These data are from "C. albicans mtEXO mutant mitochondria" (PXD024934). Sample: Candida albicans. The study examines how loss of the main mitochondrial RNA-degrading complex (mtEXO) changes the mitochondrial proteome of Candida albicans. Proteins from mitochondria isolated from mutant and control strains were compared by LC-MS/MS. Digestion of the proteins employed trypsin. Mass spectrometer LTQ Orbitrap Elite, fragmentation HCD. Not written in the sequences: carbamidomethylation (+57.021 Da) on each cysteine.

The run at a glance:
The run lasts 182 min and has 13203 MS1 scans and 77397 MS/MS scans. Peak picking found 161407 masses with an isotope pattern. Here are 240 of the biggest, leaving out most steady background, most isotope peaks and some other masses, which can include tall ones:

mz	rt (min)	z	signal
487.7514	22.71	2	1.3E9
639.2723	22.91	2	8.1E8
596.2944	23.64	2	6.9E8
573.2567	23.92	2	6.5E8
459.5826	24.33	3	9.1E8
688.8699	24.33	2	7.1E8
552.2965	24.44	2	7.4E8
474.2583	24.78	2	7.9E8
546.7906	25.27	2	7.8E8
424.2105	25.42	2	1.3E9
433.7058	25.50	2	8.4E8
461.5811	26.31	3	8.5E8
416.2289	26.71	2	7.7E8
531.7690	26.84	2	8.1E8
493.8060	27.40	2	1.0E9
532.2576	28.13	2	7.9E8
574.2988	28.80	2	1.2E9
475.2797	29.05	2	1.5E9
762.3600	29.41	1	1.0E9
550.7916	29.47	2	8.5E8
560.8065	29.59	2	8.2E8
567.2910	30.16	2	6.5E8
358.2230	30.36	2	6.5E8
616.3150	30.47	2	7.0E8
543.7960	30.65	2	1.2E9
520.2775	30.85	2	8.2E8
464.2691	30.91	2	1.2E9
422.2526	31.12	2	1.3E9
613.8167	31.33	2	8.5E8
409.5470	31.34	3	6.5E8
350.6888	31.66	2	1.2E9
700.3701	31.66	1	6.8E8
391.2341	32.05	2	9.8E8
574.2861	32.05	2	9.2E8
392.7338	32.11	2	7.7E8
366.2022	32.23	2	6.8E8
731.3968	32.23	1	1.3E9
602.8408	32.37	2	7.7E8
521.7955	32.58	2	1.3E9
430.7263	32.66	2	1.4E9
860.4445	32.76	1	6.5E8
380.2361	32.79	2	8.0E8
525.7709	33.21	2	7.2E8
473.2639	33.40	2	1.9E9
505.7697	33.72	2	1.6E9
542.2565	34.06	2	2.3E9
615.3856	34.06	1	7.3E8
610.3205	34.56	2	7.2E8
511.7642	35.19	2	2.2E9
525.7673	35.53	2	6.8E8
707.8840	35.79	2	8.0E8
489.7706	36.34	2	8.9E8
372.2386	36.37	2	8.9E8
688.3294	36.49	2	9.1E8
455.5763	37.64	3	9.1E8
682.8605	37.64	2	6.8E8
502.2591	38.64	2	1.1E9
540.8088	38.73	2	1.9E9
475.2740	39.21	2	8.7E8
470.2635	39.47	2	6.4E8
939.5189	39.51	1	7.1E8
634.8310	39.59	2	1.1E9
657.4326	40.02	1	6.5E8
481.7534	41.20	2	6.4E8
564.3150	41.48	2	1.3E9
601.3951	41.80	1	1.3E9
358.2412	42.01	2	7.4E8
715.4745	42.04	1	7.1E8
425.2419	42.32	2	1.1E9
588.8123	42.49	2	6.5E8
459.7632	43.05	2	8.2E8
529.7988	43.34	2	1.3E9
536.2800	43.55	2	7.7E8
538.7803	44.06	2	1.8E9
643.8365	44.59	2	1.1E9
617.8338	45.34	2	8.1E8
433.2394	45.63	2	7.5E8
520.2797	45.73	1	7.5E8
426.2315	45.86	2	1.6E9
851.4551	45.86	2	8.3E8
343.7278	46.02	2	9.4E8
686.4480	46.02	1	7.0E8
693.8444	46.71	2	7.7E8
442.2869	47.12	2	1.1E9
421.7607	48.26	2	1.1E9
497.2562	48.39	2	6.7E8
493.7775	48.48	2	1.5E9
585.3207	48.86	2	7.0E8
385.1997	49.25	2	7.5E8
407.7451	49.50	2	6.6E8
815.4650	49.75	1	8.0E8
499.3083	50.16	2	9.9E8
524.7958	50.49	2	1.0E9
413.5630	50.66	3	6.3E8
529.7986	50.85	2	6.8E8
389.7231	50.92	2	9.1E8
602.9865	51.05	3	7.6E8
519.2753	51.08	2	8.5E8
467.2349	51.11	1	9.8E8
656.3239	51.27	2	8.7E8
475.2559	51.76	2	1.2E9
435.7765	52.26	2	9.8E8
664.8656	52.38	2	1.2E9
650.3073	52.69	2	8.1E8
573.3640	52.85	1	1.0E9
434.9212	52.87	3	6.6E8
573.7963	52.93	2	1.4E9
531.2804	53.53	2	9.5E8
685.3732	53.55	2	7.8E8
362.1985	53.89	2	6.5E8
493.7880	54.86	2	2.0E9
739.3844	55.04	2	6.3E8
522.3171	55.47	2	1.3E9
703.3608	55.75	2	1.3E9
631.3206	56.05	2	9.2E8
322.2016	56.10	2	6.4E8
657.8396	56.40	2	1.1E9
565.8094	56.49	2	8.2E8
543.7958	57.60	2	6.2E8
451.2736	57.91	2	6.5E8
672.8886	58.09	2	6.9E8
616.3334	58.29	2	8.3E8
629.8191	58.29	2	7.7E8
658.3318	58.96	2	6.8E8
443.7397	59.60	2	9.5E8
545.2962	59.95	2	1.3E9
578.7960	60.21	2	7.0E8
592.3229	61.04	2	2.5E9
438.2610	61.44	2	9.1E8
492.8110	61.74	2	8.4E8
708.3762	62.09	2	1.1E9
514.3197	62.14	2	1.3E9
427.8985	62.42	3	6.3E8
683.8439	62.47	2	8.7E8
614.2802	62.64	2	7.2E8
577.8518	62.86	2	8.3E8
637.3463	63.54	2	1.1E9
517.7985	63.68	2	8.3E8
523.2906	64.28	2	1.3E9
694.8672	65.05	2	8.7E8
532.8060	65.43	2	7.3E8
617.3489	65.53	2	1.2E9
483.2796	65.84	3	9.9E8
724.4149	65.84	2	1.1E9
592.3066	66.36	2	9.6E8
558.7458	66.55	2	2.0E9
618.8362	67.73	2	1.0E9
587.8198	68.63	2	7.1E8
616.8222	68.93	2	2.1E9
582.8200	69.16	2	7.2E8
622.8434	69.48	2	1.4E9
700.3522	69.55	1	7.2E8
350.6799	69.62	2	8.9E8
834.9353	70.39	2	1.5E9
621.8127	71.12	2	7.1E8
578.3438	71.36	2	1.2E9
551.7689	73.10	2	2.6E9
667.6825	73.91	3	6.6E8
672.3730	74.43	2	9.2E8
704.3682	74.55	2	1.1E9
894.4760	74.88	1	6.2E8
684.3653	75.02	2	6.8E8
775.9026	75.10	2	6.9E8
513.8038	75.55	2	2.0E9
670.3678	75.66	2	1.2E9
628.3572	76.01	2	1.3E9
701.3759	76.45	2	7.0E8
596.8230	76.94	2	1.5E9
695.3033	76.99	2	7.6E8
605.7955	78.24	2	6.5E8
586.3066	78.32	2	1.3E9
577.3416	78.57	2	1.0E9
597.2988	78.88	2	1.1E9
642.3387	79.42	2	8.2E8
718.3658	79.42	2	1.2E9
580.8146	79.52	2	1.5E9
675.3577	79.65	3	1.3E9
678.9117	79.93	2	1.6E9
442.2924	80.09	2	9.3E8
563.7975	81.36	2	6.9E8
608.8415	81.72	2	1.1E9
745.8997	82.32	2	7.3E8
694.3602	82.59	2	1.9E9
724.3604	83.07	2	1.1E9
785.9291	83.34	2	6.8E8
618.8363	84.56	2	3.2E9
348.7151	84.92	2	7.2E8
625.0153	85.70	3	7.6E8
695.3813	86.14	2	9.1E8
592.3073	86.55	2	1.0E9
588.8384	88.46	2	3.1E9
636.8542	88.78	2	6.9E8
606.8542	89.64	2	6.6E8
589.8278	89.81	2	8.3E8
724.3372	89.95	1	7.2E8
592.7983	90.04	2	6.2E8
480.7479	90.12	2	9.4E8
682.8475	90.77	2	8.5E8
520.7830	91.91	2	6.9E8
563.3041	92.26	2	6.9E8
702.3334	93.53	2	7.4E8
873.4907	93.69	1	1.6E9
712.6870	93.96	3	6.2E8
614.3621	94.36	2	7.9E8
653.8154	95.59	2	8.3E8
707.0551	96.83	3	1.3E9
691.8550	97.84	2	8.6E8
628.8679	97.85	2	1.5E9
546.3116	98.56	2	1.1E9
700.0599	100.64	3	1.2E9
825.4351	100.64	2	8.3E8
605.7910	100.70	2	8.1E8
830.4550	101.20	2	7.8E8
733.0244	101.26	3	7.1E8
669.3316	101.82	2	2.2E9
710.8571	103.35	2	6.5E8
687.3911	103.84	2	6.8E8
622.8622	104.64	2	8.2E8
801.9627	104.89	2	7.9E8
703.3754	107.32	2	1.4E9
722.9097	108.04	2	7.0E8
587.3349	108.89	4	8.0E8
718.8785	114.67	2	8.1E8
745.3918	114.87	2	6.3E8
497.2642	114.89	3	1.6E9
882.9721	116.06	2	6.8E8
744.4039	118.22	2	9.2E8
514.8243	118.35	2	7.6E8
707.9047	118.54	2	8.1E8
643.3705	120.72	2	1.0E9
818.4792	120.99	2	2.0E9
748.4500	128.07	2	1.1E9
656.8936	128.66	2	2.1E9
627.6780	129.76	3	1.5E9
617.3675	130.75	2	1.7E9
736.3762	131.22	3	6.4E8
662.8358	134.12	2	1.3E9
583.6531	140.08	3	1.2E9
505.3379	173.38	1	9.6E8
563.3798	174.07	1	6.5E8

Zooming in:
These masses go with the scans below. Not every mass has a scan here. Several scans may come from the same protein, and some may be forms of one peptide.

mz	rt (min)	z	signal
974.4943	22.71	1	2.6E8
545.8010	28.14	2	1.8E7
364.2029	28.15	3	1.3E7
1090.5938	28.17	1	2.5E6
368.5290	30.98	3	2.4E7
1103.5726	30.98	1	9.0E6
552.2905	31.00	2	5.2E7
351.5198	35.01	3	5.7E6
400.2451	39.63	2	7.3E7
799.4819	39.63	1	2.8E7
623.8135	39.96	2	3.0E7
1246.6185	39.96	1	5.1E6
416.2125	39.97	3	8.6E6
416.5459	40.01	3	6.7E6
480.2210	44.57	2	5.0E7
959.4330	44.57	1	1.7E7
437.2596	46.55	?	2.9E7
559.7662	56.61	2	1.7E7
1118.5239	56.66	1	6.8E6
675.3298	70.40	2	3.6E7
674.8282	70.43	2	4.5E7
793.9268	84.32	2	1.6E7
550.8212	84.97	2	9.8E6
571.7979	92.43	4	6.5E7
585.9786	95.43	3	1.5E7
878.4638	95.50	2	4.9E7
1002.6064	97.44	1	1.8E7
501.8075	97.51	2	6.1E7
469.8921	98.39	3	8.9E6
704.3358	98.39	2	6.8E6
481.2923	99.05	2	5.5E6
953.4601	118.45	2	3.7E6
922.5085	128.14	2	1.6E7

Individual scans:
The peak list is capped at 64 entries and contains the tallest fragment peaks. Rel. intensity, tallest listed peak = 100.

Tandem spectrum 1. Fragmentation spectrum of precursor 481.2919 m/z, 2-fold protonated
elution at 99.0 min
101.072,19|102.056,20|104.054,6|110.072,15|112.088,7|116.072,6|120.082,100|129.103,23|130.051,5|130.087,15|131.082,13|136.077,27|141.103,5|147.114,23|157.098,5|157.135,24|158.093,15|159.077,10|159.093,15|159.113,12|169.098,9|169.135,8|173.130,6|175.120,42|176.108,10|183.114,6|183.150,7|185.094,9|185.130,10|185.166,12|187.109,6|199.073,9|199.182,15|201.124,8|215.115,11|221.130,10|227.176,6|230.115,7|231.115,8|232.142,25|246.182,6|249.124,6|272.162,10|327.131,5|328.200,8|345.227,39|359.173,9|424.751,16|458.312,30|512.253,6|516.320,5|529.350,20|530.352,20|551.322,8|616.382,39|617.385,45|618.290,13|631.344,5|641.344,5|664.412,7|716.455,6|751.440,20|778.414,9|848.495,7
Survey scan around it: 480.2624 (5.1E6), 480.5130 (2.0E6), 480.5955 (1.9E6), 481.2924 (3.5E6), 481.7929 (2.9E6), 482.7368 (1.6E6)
Leading candidate: LPSIFSAVK - 0.99
Fragment assignments: {"147.114": "y1", "246.182": "y2", "551.322": "y5", "664.412": "y6", "751.440": "y7", "848.495": "y8", "424.751": "y8++", "129.103": "y1-H2O", "130.087": "y1-NH3", "183.150": "a2", "120.082": "imm F"}

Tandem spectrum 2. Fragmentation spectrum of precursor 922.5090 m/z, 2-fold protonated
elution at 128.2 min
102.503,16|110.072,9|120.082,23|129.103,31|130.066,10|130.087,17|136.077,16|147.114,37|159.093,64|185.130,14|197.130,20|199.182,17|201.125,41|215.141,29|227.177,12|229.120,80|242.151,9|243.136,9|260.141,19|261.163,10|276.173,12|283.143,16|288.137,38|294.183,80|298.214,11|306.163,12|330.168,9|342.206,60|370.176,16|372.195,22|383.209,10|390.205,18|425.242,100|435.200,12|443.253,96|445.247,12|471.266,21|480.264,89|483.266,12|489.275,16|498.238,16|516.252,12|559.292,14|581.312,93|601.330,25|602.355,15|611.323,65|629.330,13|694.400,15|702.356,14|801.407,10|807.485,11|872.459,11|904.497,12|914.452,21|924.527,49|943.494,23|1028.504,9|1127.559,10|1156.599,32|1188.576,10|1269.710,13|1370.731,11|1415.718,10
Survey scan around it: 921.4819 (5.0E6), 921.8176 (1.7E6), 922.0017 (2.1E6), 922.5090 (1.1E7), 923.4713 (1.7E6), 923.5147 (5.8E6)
Leading candidate: no peptide assigned

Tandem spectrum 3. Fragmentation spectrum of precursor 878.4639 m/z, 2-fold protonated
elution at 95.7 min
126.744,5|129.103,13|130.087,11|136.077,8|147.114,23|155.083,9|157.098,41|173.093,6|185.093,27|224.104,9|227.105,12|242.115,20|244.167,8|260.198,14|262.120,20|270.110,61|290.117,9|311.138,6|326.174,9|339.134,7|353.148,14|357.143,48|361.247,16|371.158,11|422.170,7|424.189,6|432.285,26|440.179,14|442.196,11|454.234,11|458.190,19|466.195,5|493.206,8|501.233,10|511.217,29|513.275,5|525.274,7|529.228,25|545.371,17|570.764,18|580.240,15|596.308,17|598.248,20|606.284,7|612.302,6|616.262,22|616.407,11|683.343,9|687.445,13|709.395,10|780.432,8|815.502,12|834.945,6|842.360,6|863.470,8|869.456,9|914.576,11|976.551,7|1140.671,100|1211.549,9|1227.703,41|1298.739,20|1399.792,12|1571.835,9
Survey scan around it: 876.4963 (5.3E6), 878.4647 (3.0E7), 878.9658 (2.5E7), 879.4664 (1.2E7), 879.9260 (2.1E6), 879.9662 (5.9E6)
Leading candidate: SPGDTASPEVQAAIATIK - 0.99
Fragment assignments: {"147.114": "y1", "260.198": "y2", "361.247": "y3", "432.285": "y4", "545.371": "y5", "616.407": "y6", "687.445": "y7", "815.502": "y8", "914.576": "y9", "1140.671": "y11", "1227.703": "y12", "1298.739": "y13", "1399.792": "y14", "1571.835": "y16", "834.945": "y17++", "185.093": "b2", "242.115": "b3", "357.143": "b4", "458.190": "b5", "529.228": "b6", "616.262": "b7", "842.360": "b9", "129.103": "y1-H2O", "130.087": "y1-NH3", "224.104": "b3-H2O", "339.134": "b4-H2O", "440.179": "b5-H2O", "511.217": "b6-H2O", "598.248": "b7-H2O", "157.098": "a2", "501.233": "a6", "869.456": "p-H2O++", "155.083": "PG internal", "173.093": "TA internal", "227.105": "PE internal", "270.110": "PGD internal", "326.174": "PEV internal", "371.158": "PGDT internal", "442.196": "PGDTA internal", "454.234": "PEVQ internal", "525.274": "PEVQA internal", "596.308": "PEVQAA internal"}

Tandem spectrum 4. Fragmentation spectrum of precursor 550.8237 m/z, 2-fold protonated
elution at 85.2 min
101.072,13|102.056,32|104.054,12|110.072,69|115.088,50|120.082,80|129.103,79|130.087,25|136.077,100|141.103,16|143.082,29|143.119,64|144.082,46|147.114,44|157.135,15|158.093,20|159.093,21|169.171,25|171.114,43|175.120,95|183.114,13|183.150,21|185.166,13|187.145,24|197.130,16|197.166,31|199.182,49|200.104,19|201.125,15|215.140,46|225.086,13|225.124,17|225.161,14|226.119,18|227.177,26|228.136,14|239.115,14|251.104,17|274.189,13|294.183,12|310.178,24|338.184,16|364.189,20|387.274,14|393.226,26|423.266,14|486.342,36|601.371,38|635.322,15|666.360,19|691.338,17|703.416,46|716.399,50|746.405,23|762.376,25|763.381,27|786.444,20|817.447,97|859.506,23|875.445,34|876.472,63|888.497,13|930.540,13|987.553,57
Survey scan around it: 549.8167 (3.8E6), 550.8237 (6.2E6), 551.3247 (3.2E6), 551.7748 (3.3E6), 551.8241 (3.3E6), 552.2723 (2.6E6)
Leading candidate: LGLTDDVIVR - 0.99
Fragment assignments: {"175.120": "y1", "274.189": "y2", "387.274": "y3", "486.342": "y4", "601.371": "y5", "716.399": "y6", "817.447": "y7", "930.540": "y8", "987.553": "y9", "171.114": "b2", "158.093": "y1-NH3", "143.119": "a2"}

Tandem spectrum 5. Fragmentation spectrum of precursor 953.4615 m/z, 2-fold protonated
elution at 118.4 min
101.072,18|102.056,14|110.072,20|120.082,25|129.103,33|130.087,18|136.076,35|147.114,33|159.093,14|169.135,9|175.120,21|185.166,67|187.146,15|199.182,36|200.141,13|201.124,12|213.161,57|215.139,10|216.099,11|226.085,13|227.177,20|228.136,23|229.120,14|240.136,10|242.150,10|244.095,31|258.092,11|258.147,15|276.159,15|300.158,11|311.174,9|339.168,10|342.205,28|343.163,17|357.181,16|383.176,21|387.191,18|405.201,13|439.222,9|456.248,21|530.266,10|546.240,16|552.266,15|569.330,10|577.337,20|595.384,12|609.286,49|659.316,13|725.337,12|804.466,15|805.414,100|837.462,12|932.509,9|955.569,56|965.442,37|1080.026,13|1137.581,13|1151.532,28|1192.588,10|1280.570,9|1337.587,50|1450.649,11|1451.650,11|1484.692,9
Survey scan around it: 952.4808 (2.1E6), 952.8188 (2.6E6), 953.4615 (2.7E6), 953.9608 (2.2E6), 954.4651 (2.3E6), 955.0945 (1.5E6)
Leading candidate: LVENLGEWCPVGFEEK - 0.99
Fragment assignments: {"147.114": "y1", "276.159": "y2", "405.201": "y3", "552.266": "y4", "609.286": "y5", "805.414": "y7", "965.442": "y8", "1151.532": "y9", "1280.570": "y10", "1337.587": "y11", "213.161": "b2", "342.205": "b3", "456.248": "b4", "569.330": "b5", "129.103": "y1-H2O", "130.087": "y1-NH3", "258.147": "y2-H2O", "387.191": "y3-H2O", "439.222": "b4-NH3", "1484.692": "b13-NH3", "185.166": "a2", "200.141": "NL-CO internal", "201.124": "VE-CO internal", "216.099": "EN-CO internal", "226.085": "EN-H2O internal", "228.136": "NL internal", "229.120": "VE internal", "244.095": "EN internal", "258.092": "CP internal", "300.158": "LGE internal", "339.168": "ENL-H2O internal", "343.163": "VEN internal", "357.181": "ENL internal", "530.266": "PVGFE internal", "102.056": "imm E", "120.082": "imm F", "159.093": "imm W"}

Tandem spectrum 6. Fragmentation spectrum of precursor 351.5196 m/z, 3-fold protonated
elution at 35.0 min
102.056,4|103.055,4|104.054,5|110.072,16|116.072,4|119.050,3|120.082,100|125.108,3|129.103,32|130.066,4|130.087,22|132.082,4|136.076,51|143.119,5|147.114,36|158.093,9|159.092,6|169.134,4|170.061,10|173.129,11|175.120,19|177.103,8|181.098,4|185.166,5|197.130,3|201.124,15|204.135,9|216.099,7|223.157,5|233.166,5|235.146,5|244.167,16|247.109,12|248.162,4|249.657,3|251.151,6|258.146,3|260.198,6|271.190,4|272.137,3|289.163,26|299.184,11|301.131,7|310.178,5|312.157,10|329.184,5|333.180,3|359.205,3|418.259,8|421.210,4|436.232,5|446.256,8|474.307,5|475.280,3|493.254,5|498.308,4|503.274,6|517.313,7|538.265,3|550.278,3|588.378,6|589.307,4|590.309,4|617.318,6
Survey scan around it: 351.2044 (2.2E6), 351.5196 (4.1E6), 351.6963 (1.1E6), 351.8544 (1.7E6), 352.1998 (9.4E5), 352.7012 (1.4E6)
Leading candidate: no reliable match

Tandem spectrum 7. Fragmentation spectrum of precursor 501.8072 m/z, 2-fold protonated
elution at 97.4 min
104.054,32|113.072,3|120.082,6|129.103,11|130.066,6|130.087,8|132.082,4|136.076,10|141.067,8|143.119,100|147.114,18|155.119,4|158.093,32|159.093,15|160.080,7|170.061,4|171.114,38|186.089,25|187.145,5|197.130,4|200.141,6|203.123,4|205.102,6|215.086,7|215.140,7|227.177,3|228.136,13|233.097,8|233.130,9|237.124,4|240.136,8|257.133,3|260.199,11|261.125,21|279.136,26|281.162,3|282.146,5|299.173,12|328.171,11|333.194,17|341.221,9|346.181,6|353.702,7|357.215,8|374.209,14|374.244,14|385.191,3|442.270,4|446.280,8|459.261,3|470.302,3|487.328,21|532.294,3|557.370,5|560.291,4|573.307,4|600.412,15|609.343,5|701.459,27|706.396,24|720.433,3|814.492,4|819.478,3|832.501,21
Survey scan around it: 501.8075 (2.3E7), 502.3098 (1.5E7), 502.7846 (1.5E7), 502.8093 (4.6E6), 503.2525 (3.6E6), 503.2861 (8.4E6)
Leading candidate: AVMTILNLK - 0.99
Fragment assignments: {"147.114": "y1", "260.199": "y2", "374.244": "y3", "487.328": "y4", "600.412": "y5", "701.459": "y6", "832.501": "y7", "171.114": "b2", "129.103": "y1-H2O", "130.087": "y1-NH3", "357.215": "y3-NH3", "470.302": "y4-NH3", "814.492": "y7-H2O", "385.191": "b4-H2O", "143.119": "a2", "187.145": "TI-CO internal", "197.130": "TI-H2O internal", "200.141": "LN-CO internal", "205.102": "MT-CO internal", "215.086": "MT-H2O internal", "215.140": "TI internal", "227.177": "IL internal", "228.136": "LN internal", "233.097": "MT internal", "328.171": "MTI-H2O internal", "341.221": "ILN internal", "346.181": "MTI internal", "442.270": "TILN internal", "104.054": "imm M"}
Likely interfering peptide: NALPYLWK, charge 2, m/z 502.78; its peaks: b2 186.089, b3 299.173, y2 333.194, y3 446.280, y4 609.343, y5 706.396, y6 819.478

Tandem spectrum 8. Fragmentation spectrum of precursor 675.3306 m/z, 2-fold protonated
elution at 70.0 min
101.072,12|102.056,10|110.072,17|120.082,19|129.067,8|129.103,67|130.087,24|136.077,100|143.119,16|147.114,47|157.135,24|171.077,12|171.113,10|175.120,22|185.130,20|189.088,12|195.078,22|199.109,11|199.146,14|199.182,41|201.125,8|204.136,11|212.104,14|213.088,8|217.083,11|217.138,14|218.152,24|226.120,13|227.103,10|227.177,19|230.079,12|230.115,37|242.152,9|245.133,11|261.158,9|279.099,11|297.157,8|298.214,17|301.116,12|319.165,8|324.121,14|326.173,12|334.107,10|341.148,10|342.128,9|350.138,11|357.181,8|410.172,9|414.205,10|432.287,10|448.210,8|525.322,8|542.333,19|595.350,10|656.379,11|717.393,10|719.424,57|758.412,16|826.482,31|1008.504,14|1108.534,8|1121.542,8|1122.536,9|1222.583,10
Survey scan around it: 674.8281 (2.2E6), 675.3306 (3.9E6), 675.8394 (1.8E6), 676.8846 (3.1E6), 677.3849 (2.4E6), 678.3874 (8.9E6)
Leading candidate: NPESYYYTIAK isolated at M+1 - 0.99
Fragment assignments: {"147.114": "y1", "218.152": "y2", "432.287": "y4", "595.350": "y5", "758.412": "y6", "1008.504": "y8", "212.104": "b2", "341.148": "b3", "129.103": "y1-H2O", "130.087": "y1-NH3", "201.125": "y2-NH3", "195.078": "b2-NH3", "324.121": "b3-NH3", "410.172": "b4-H2O", "102.056": "imm E", "136.077": "imm Y"}

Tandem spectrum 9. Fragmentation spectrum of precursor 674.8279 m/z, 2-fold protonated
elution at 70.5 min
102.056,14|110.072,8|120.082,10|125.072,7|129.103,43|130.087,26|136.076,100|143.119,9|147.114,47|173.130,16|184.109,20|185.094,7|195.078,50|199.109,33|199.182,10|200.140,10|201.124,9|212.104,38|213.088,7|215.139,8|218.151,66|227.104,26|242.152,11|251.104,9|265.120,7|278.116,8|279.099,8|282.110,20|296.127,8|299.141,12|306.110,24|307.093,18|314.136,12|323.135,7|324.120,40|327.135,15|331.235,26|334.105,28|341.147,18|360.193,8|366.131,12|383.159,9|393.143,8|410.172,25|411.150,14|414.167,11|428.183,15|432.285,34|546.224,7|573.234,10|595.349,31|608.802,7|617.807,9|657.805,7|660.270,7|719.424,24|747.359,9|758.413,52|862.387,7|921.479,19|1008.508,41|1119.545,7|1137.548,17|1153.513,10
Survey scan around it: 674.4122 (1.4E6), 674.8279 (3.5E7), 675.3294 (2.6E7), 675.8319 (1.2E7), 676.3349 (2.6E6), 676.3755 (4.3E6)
Leading candidate: NPESYYYTIAK - 0.99
Fragment assignments: {"147.114": "y1", "218.151": "y2", "331.235": "y3", "432.285": "y4", "595.349": "y5", "758.413": "y6", "921.479": "y7", "1008.508": "y8", "1137.548": "y9", "617.807": "y10++", "212.104": "b2", "341.147": "b3", "428.183": "b4", "129.103": "y1-H2O", "130.087": "y1-NH3", "200.140": "y2-H2O", "201.124": "y2-NH3", "1119.545": "y9-H2O", "608.802": "y10-H2O++", "195.078": "b2-NH3", "323.135": "b3-H2O", "324.120": "b3-NH3", "410.172": "b4-H2O", "411.150": "b4-NH3", "573.234": "b5-H2O", "184.109": "a2", "199.109": "PE-CO internal", "215.139": "TI internal", "227.104": "PE internal", "251.104": "SY internal", "265.120": "YT internal", "296.127": "PES-H2O internal", "299.141": "YY-CO internal", "314.136": "PES internal", "327.135": "YY internal", "414.167": "SYY internal", "102.056": "imm E", "136.076": "imm Y"}

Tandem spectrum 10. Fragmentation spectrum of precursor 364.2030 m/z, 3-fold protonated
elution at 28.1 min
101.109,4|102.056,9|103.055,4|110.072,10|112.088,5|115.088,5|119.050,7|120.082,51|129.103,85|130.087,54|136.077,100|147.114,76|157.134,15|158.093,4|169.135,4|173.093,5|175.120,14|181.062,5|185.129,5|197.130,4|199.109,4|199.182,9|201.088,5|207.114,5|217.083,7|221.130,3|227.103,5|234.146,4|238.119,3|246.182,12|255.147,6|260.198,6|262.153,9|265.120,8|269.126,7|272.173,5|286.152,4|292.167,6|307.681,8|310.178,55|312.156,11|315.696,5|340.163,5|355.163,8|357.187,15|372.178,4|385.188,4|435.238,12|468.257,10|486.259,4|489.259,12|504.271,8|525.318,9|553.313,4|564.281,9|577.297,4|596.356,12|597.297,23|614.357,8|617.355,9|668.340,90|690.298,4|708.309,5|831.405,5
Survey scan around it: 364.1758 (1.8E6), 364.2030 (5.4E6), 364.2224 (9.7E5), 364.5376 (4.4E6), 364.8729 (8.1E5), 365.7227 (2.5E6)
Leading candidate: LAERPVDYK - 0.95
Fragment assignments: {"147.114": "y1", "310.178": "y2", "489.259": "y8++", "185.129": "b2", "129.103": "y1-H2O", "130.087": "y1-NH3", "292.167": "y2-H2O", "157.134": "a2", "312.156": "PVD internal", "357.187": "AER internal", "468.257": "RPVD internal", "101.109": "imm K", "102.056": "imm E", "112.088": "imm R-NH3", "136.077": "imm Y"}

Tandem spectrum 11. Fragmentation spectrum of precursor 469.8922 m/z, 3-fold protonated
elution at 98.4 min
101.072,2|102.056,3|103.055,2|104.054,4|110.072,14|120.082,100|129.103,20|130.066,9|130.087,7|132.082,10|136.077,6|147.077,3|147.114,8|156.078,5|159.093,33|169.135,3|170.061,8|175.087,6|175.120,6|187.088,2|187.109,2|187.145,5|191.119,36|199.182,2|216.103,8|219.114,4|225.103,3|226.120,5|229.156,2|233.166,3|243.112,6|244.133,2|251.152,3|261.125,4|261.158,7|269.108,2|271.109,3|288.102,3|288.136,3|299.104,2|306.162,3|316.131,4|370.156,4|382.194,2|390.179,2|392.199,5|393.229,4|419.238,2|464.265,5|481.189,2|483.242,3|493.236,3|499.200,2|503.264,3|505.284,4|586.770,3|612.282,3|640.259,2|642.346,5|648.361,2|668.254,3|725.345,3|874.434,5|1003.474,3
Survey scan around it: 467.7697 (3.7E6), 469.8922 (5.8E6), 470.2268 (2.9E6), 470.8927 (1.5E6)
Leading candidate: AFWETMHLMNK - 0.99
Fragment assignments: {"147.114": "y1", "261.158": "y2", "392.199": "y3", "505.284": "y4", "642.346": "y5", "874.434": "y7", "1003.474": "y8", "219.114": "b2", "129.103": "y1-H2O", "130.087": "y1-NH3", "244.133": "y2-NH3", "493.236": "y8-H2O++", "586.770": "y9-NH3++", "191.119": "a2", "251.152": "HL internal", "269.108": "MH internal", "288.136": "WE-CO internal", "316.131": "WE internal", "370.156": "TMH internal", "382.194": "MHL internal", "483.242": "TMHL internal", "499.200": "ETMH internal", "102.056": "imm E", "104.054": "imm M", "110.072": "imm H", "120.082": "imm F", "159.093": "imm W"}

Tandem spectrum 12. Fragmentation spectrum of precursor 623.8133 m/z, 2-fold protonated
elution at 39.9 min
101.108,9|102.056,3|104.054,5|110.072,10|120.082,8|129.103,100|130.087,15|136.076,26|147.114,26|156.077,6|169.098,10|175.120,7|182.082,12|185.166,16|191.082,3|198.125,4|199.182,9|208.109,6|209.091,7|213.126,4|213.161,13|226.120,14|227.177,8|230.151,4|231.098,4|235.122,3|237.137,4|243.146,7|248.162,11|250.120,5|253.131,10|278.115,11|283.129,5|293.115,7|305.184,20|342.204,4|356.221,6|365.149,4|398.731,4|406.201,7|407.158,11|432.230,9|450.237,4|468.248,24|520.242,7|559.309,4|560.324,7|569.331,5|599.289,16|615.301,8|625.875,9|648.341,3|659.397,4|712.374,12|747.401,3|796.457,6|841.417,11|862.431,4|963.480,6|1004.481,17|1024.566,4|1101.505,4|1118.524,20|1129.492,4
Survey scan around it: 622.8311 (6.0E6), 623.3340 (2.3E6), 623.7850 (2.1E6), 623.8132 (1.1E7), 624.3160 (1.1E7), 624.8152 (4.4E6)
Leading candidate: KNYEIMYGTK - 0.99
Fragment assignments: {"147.114": "y1", "248.162": "y2", "305.184": "y3", "468.248": "y4", "599.289": "y5", "712.374": "y6", "841.417": "y7", "1004.481": "y8", "1118.524": "y9", "243.146": "b2", "648.341": "b5", "129.103": "y1-H2O", "130.087": "y1-NH3", "230.151": "y2-H2O", "450.237": "y4-H2O", "1101.505": "y9-NH3", "226.120": "b2-NH3", "101.108": "a1", "615.301": "p-NH3++", "250.120": "NY-CO internal", "278.115": "NY internal", "293.115": "YE internal", "406.201": "YEI internal", "407.158": "NYE internal", "520.242": "NYEI internal", "102.056": "imm E", "104.054": "imm M", "136.076": "imm Y"}

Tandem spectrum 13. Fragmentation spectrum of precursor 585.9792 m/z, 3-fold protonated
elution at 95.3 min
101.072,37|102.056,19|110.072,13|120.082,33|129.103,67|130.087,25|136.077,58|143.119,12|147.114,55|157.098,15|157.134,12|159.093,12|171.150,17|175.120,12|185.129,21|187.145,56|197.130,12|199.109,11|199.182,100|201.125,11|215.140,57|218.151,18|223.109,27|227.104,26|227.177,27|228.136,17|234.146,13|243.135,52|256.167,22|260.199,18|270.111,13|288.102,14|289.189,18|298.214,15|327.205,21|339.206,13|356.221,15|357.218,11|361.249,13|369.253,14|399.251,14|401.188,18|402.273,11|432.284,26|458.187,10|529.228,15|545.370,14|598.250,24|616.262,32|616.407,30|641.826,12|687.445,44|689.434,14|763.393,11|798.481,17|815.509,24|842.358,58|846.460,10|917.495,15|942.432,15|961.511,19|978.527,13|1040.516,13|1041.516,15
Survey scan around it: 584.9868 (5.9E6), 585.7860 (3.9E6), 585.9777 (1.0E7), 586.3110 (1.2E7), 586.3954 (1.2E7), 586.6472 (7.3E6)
Same neutral mass as scan 3, at another charge and at about the same time. The peaks in common include scan 3's y1, y2, y3, y4, y5, y6, y7 and y8.
Leading candidate: SPGDTASPEVQAAIATIK - 0.99
Fragment assignments: {"147.114": "y1", "260.199": "y2", "361.249": "y3", "432.284": "y4", "545.370": "y5", "616.407": "y6", "687.445": "y7", "815.509": "y8", "458.187": "b5", "529.228": "b6", "616.262": "b7", "842.358": "b9", "129.103": "y1-H2O", "130.087": "y1-NH3", "798.481": "y8-NH3", "399.251": "y8-H2O++", "598.250": "b7-H2O", "157.098": "a2", "256.167": "AAI internal", "270.111": "PGD internal", "327.205": "AAIA internal", "357.218": "AIAT internal", "101.072": "imm Q", "102.056": "imm E"}

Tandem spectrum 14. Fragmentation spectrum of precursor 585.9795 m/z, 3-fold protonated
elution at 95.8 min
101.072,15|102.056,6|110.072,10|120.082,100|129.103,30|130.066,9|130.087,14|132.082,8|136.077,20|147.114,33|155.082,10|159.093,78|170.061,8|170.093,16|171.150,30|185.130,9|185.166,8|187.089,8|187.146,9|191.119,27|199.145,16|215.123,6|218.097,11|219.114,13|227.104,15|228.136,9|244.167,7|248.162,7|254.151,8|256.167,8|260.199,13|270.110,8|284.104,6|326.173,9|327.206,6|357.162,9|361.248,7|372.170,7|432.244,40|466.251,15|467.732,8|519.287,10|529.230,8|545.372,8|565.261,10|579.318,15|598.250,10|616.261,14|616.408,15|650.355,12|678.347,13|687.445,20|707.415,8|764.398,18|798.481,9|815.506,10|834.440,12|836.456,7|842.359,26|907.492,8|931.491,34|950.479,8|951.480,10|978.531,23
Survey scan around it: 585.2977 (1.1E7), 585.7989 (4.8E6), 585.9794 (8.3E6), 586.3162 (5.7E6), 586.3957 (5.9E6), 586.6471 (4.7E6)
Same precursor as scan 13. Shared peaks include that scan's b9, y1, y2, y3, y5, y6, y7 and y8.
Leading candidate: SPGDTASPEVQAAIATIK - 0.99
Fragment assignments: {"147.114": "y1", "260.199": "y2", "361.248": "y3", "545.372": "y5", "616.408": "y6", "687.445": "y7", "815.506": "y8", "529.230": "b6", "616.261": "b7", "842.359": "b9", "129.103": "y1-H2O", "130.087": "y1-NH3", "798.481": "y8-NH3", "598.250": "b7-H2O", "101.072": "imm Q", "102.056": "imm E"}

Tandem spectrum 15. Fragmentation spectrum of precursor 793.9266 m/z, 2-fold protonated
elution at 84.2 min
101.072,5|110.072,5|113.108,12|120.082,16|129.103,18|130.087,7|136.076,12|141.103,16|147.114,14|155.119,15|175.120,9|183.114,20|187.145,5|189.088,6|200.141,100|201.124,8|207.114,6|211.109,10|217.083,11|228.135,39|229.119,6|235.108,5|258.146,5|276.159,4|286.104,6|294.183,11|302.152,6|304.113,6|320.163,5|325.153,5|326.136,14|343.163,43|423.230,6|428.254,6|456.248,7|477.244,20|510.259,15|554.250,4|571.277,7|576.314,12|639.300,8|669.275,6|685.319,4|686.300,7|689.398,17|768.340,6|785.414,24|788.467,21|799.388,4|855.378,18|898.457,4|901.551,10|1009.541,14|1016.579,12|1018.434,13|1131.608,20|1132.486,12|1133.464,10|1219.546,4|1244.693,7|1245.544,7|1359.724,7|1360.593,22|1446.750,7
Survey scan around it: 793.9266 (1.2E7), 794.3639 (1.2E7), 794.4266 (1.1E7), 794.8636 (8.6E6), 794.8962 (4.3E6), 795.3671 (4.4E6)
Leading candidate: QVDIDDLESLKRR - 0.40; else QDVIDDLESLKRR - 0.30
The peaks leave doubt about the order of one residue pair.
Fragment assignments for the first candidate: {"175.120": "y1", "788.467": "y6", "901.551": "y7", "1016.579": "y8", "1131.608": "y9", "1244.693": "y10", "1359.724": "y11", "228.135": "b2", "343.163": "b3", "456.248": "b4", "571.277": "b5", "686.300": "b6", "799.388": "b7", "211.109": "b2-NH3", "325.153": "b3-H2O", "326.136": "b3-NH3", "554.250": "b5-NH3", "669.275": "b6-NH3", "101.072": "a1", "200.141": "a2", "428.254": "a4", "785.414": "p-NH3++", "183.114": "SL-H2O internal", "189.088": "ES-CO internal", "201.124": "SL internal", "217.083": "ES internal", "229.119": "DI internal"}
Likely interfering peptide: NIDLNYSEESFEK, charge 2, m/z 794.36; its peaks: y1 147.114, y4 510.259, y5 639.300, y6 768.340, y7 855.378, y8 1018.434, y9 1132.486, y11 1360.593

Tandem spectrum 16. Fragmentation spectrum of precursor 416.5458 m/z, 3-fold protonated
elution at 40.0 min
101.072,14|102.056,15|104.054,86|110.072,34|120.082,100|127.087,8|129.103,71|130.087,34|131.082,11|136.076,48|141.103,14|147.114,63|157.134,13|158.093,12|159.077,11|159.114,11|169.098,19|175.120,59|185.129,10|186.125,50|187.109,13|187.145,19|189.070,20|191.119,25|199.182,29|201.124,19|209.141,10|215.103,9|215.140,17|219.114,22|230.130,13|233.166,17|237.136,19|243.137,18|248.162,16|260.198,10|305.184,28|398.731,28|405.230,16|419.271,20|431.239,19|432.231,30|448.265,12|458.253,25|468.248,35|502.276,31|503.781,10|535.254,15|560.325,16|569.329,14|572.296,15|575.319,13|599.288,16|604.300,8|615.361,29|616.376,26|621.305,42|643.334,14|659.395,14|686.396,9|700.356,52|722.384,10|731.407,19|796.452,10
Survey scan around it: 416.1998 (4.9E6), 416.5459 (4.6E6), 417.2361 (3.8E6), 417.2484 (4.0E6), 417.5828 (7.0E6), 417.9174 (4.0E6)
Leading candidate: KNYEIMYGTK isolated at M+1 - 0.99
Fragment assignments: {"147.114": "y1", "248.162": "y2", "305.184": "y3", "468.248": "y4", "599.288": "y5", "535.254": "b4", "129.103": "y1-H2O", "130.087": "y1-NH3", "102.056": "imm E", "104.054": "imm M", "136.076": "imm Y"}

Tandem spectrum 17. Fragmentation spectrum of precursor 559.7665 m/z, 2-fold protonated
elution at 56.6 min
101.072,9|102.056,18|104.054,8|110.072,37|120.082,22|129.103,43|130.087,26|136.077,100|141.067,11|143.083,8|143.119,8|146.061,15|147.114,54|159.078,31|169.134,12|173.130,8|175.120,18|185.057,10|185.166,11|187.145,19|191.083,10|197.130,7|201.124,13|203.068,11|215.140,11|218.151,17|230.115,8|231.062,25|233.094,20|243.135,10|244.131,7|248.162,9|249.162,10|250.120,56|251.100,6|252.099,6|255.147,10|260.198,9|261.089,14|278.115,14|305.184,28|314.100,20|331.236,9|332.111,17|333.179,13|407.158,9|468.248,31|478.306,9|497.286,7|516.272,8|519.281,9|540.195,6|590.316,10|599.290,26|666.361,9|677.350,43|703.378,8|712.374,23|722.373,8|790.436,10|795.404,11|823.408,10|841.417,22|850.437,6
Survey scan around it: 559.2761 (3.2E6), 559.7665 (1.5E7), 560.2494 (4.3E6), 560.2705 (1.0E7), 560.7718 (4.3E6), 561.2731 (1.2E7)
Relative to scan 12, this peptide measures about 128.09 Da lighter. The peaks in common include scan 12's y1, y2, y3, y4, y5, y6 and y7.
Leading candidate: NYEIMYGTK - 0.99
Fragment assignments: {"147.114": "y1", "248.162": "y2", "305.184": "y3", "468.248": "y4", "599.290": "y5", "712.374": "y6", "841.417": "y7", "278.115": "b2", "407.158": "b3", "129.103": "y1-H2O", "130.087": "y1-NH3", "823.408": "y7-H2O", "261.089": "b2-NH3", "250.120": "a2", "102.056": "imm E", "104.054": "imm M", "136.077": "imm Y"}

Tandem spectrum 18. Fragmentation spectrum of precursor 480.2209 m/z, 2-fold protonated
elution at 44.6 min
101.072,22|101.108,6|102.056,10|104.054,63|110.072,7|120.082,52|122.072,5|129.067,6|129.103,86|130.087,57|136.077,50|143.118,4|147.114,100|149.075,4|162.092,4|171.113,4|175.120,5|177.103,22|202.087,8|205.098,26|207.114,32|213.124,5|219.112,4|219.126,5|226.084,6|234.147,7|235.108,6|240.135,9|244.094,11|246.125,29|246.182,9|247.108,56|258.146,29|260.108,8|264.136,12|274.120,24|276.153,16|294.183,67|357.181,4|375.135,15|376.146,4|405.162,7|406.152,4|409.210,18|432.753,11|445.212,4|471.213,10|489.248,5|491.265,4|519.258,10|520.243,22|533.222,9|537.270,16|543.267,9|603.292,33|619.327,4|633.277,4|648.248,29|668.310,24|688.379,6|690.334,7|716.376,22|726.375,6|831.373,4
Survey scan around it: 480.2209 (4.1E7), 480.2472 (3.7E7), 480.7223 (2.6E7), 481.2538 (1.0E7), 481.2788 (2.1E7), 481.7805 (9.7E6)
Leading candidate: QYMQDFK - 0.99
Fragment assignments: {"147.114": "y1", "294.183": "y2", "409.210": "y3", "537.270": "y4", "668.310": "y5", "831.373": "y6", "129.103": "y1-H2O", "130.087": "y1-NH3", "519.258": "y4-H2O", "520.243": "y4-NH3", "274.120": "b2-H2O", "405.162": "b3-H2O", "533.222": "b4-H2O", "648.248": "b5-H2O", "101.072": "a1", "264.136": "a2", "471.213": "p-H2O++", "244.094": "QD internal", "260.108": "MQ internal", "375.135": "MQD internal", "101.108": "imm K", "104.054": "imm M", "120.082": "imm F", "136.077": "imm Y"}

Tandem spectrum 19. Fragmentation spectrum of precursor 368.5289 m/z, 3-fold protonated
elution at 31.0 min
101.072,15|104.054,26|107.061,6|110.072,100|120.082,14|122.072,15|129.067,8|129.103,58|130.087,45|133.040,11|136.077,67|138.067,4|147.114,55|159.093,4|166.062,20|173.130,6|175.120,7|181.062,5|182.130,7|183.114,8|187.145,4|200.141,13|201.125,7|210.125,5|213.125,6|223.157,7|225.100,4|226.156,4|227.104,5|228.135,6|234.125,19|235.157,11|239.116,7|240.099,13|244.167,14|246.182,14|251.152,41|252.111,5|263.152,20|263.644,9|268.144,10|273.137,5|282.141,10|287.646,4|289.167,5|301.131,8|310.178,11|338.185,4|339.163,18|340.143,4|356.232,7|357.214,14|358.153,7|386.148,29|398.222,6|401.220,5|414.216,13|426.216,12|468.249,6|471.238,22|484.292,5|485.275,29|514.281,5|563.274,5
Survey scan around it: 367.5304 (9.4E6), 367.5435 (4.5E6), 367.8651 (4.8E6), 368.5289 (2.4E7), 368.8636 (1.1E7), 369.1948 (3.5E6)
Leading candidate: IHYGMQQVK - 0.99
Fragment assignments: {"147.114": "y1", "246.182": "y2", "251.152": "b2", "414.216": "b3", "471.238": "b4", "129.103": "y1-H2O", "130.087": "y1-NH3", "356.232": "y3-H2O", "357.214": "y3-NH3", "484.292": "y4-H2O", "485.275": "y4-NH3", "223.157": "a2", "200.141": "QV-CO internal", "228.135": "QV internal", "273.137": "HY-CO internal", "301.131": "HY internal", "358.153": "HYG internal", "101.072": "imm Q", "104.054": "imm M", "110.072": "imm H", "136.077": "imm Y"}

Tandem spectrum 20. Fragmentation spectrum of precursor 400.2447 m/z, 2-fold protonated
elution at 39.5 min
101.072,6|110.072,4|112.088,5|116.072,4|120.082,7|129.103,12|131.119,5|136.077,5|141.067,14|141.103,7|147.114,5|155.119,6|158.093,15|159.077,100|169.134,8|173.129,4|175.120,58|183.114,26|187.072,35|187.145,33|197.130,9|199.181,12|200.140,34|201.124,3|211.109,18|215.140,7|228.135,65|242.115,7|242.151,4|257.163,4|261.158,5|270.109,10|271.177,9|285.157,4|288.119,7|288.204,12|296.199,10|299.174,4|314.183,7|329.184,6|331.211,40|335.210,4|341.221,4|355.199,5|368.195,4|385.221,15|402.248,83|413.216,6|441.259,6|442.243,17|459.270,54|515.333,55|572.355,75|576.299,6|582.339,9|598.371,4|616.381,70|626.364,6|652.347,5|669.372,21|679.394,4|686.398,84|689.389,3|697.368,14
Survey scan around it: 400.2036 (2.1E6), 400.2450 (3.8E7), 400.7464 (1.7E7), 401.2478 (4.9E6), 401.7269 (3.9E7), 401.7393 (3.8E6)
Leading candidate: INIQGVR - 0.99
Fragment assignments: {"175.120": "y1", "331.211": "y3", "459.270": "y4", "572.355": "y5", "686.398": "y6", "228.135": "b2", "341.221": "b3", "158.093": "y1-NH3", "257.163": "y2-NH3", "314.183": "y3-NH3", "441.259": "y4-H2O", "442.243": "y4-NH3", "669.372": "y6-NH3", "211.109": "b2-NH3", "200.140": "a2", "242.151": "IQ internal", "285.157": "QGV internal", "299.174": "IQG internal", "413.216": "NIQG internal", "101.072": "imm Q", "112.088": "imm R-NH3"}

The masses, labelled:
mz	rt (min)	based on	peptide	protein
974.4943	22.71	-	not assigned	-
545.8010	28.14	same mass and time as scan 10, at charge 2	LAERPVDYK	FGR39
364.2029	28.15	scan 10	LAERPVDYK	FGR39
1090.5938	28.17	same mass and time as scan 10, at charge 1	LAERPVDYK	FGR39
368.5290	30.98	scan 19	IHYGMQQVK	Mitochondrial 37S ribosomal protein MRPS28 (A0A1D8PRY0)
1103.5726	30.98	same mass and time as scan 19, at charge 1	IHYGMQQVK	Mitochondrial 37S ribosomal protein MRPS28 (A0A1D8PRY0)
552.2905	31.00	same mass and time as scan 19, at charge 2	IHYGMQQVK	Mitochondrial 37S ribosomal protein MRPS28 (A0A1D8PRY0)
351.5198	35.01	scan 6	not assigned	-
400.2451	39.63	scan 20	INIQGVR	Mitochondrial 37S ribosomal protein MRPS28 (A0A1D8PRY0)
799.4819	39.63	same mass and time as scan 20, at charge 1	INIQGVR	Mitochondrial 37S ribosomal protein MRPS28 (A0A1D8PRY0)
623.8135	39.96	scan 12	KNYEIMYGTK	Mitochondrial 37S ribosomal protein MRPS28 (A0A1D8PRY0)
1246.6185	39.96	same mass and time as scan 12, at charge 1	KNYEIMYGTK	Mitochondrial 37S ribosomal protein MRPS28 (A0A1D8PRY0)
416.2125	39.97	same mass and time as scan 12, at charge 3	KNYEIMYGTK	Mitochondrial 37S ribosomal protein MRPS28 (A0A1D8PRY0)
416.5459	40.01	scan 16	KNYEIMYGTK isolated at M+1	Mitochondrial 37S ribosomal protein MRPS28 (A0A1D8PRY0)
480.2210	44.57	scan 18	QYMQDFK	Mitochondrial 37S ribosomal protein MRPS28 (A0A1D8PRY0)
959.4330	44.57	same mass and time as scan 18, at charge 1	QYMQDFK	Mitochondrial 37S ribosomal protein MRPS28 (A0A1D8PRY0)
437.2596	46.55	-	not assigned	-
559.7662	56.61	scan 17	NYEIMYGTK	Mitochondrial 37S ribosomal protein MRPS28 (A0A1D8PRY0)
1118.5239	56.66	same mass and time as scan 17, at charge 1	NYEIMYGTK	Mitochondrial 37S ribosomal protein MRPS28 (A0A1D8PRY0)
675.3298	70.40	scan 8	NPESYYYTIAK isolated at M+1	Mitochondrial 37S ribosomal protein MRPS28 (A0A1D8PRY0)
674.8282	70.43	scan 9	NPESYYYTIAK	Mitochondrial 37S ribosomal protein MRPS28 (A0A1D8PRY0)
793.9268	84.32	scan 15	QVDIDDLESLKRR (only a guess)	-
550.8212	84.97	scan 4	LGLTDDVIVR	Mitochondrial 37S ribosomal protein MRPS28 (A0A1D8PRY0)
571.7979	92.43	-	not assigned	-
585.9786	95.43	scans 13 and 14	SPGDTASPEVQAAIATIK	Mitochondrial 37S ribosomal protein MRPS28 (A0A1D8PRY0)
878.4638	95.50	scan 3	SPGDTASPEVQAAIATIK	Mitochondrial 37S ribosomal protein MRPS28 (A0A1D8PRY0)
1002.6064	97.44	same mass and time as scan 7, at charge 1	AVMTILNLK	Mitochondrial 37S ribosomal protein MRPS28 (A0A1D8PRY0)
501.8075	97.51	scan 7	AVMTILNLK	Mitochondrial 37S ribosomal protein MRPS28 (A0A1D8PRY0)
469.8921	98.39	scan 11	AFWETMHLMNK	FGR39
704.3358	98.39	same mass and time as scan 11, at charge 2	AFWETMHLMNK	FGR39
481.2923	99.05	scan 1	LPSIFSAVK	FGR39
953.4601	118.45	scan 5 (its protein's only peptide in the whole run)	LVENLGEWCPVGFEEK	HIS6 (rests on one peptide)
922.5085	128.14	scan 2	not assigned	-

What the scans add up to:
- Scans 1, 10 and 11: 3 peptides of Fgr39p (FGR39, A0A1D8PF33). These scans cover residues 30-38, 50-58 and 116-126 of its 187 residues.
- Scans 3, 4, 7, 8, 9, 12, 13, 14, 16, 17, 18, 19 and 20: 9 peptides of Mitochondrial 37S ribosomal protein MRPS28 (CAALFM_CR01370CA, A0A1D8PRY0). These scans cover residues 155-163, 185-211, 218-224, 241-261, 268-274 and 311-320 of its 320 residues.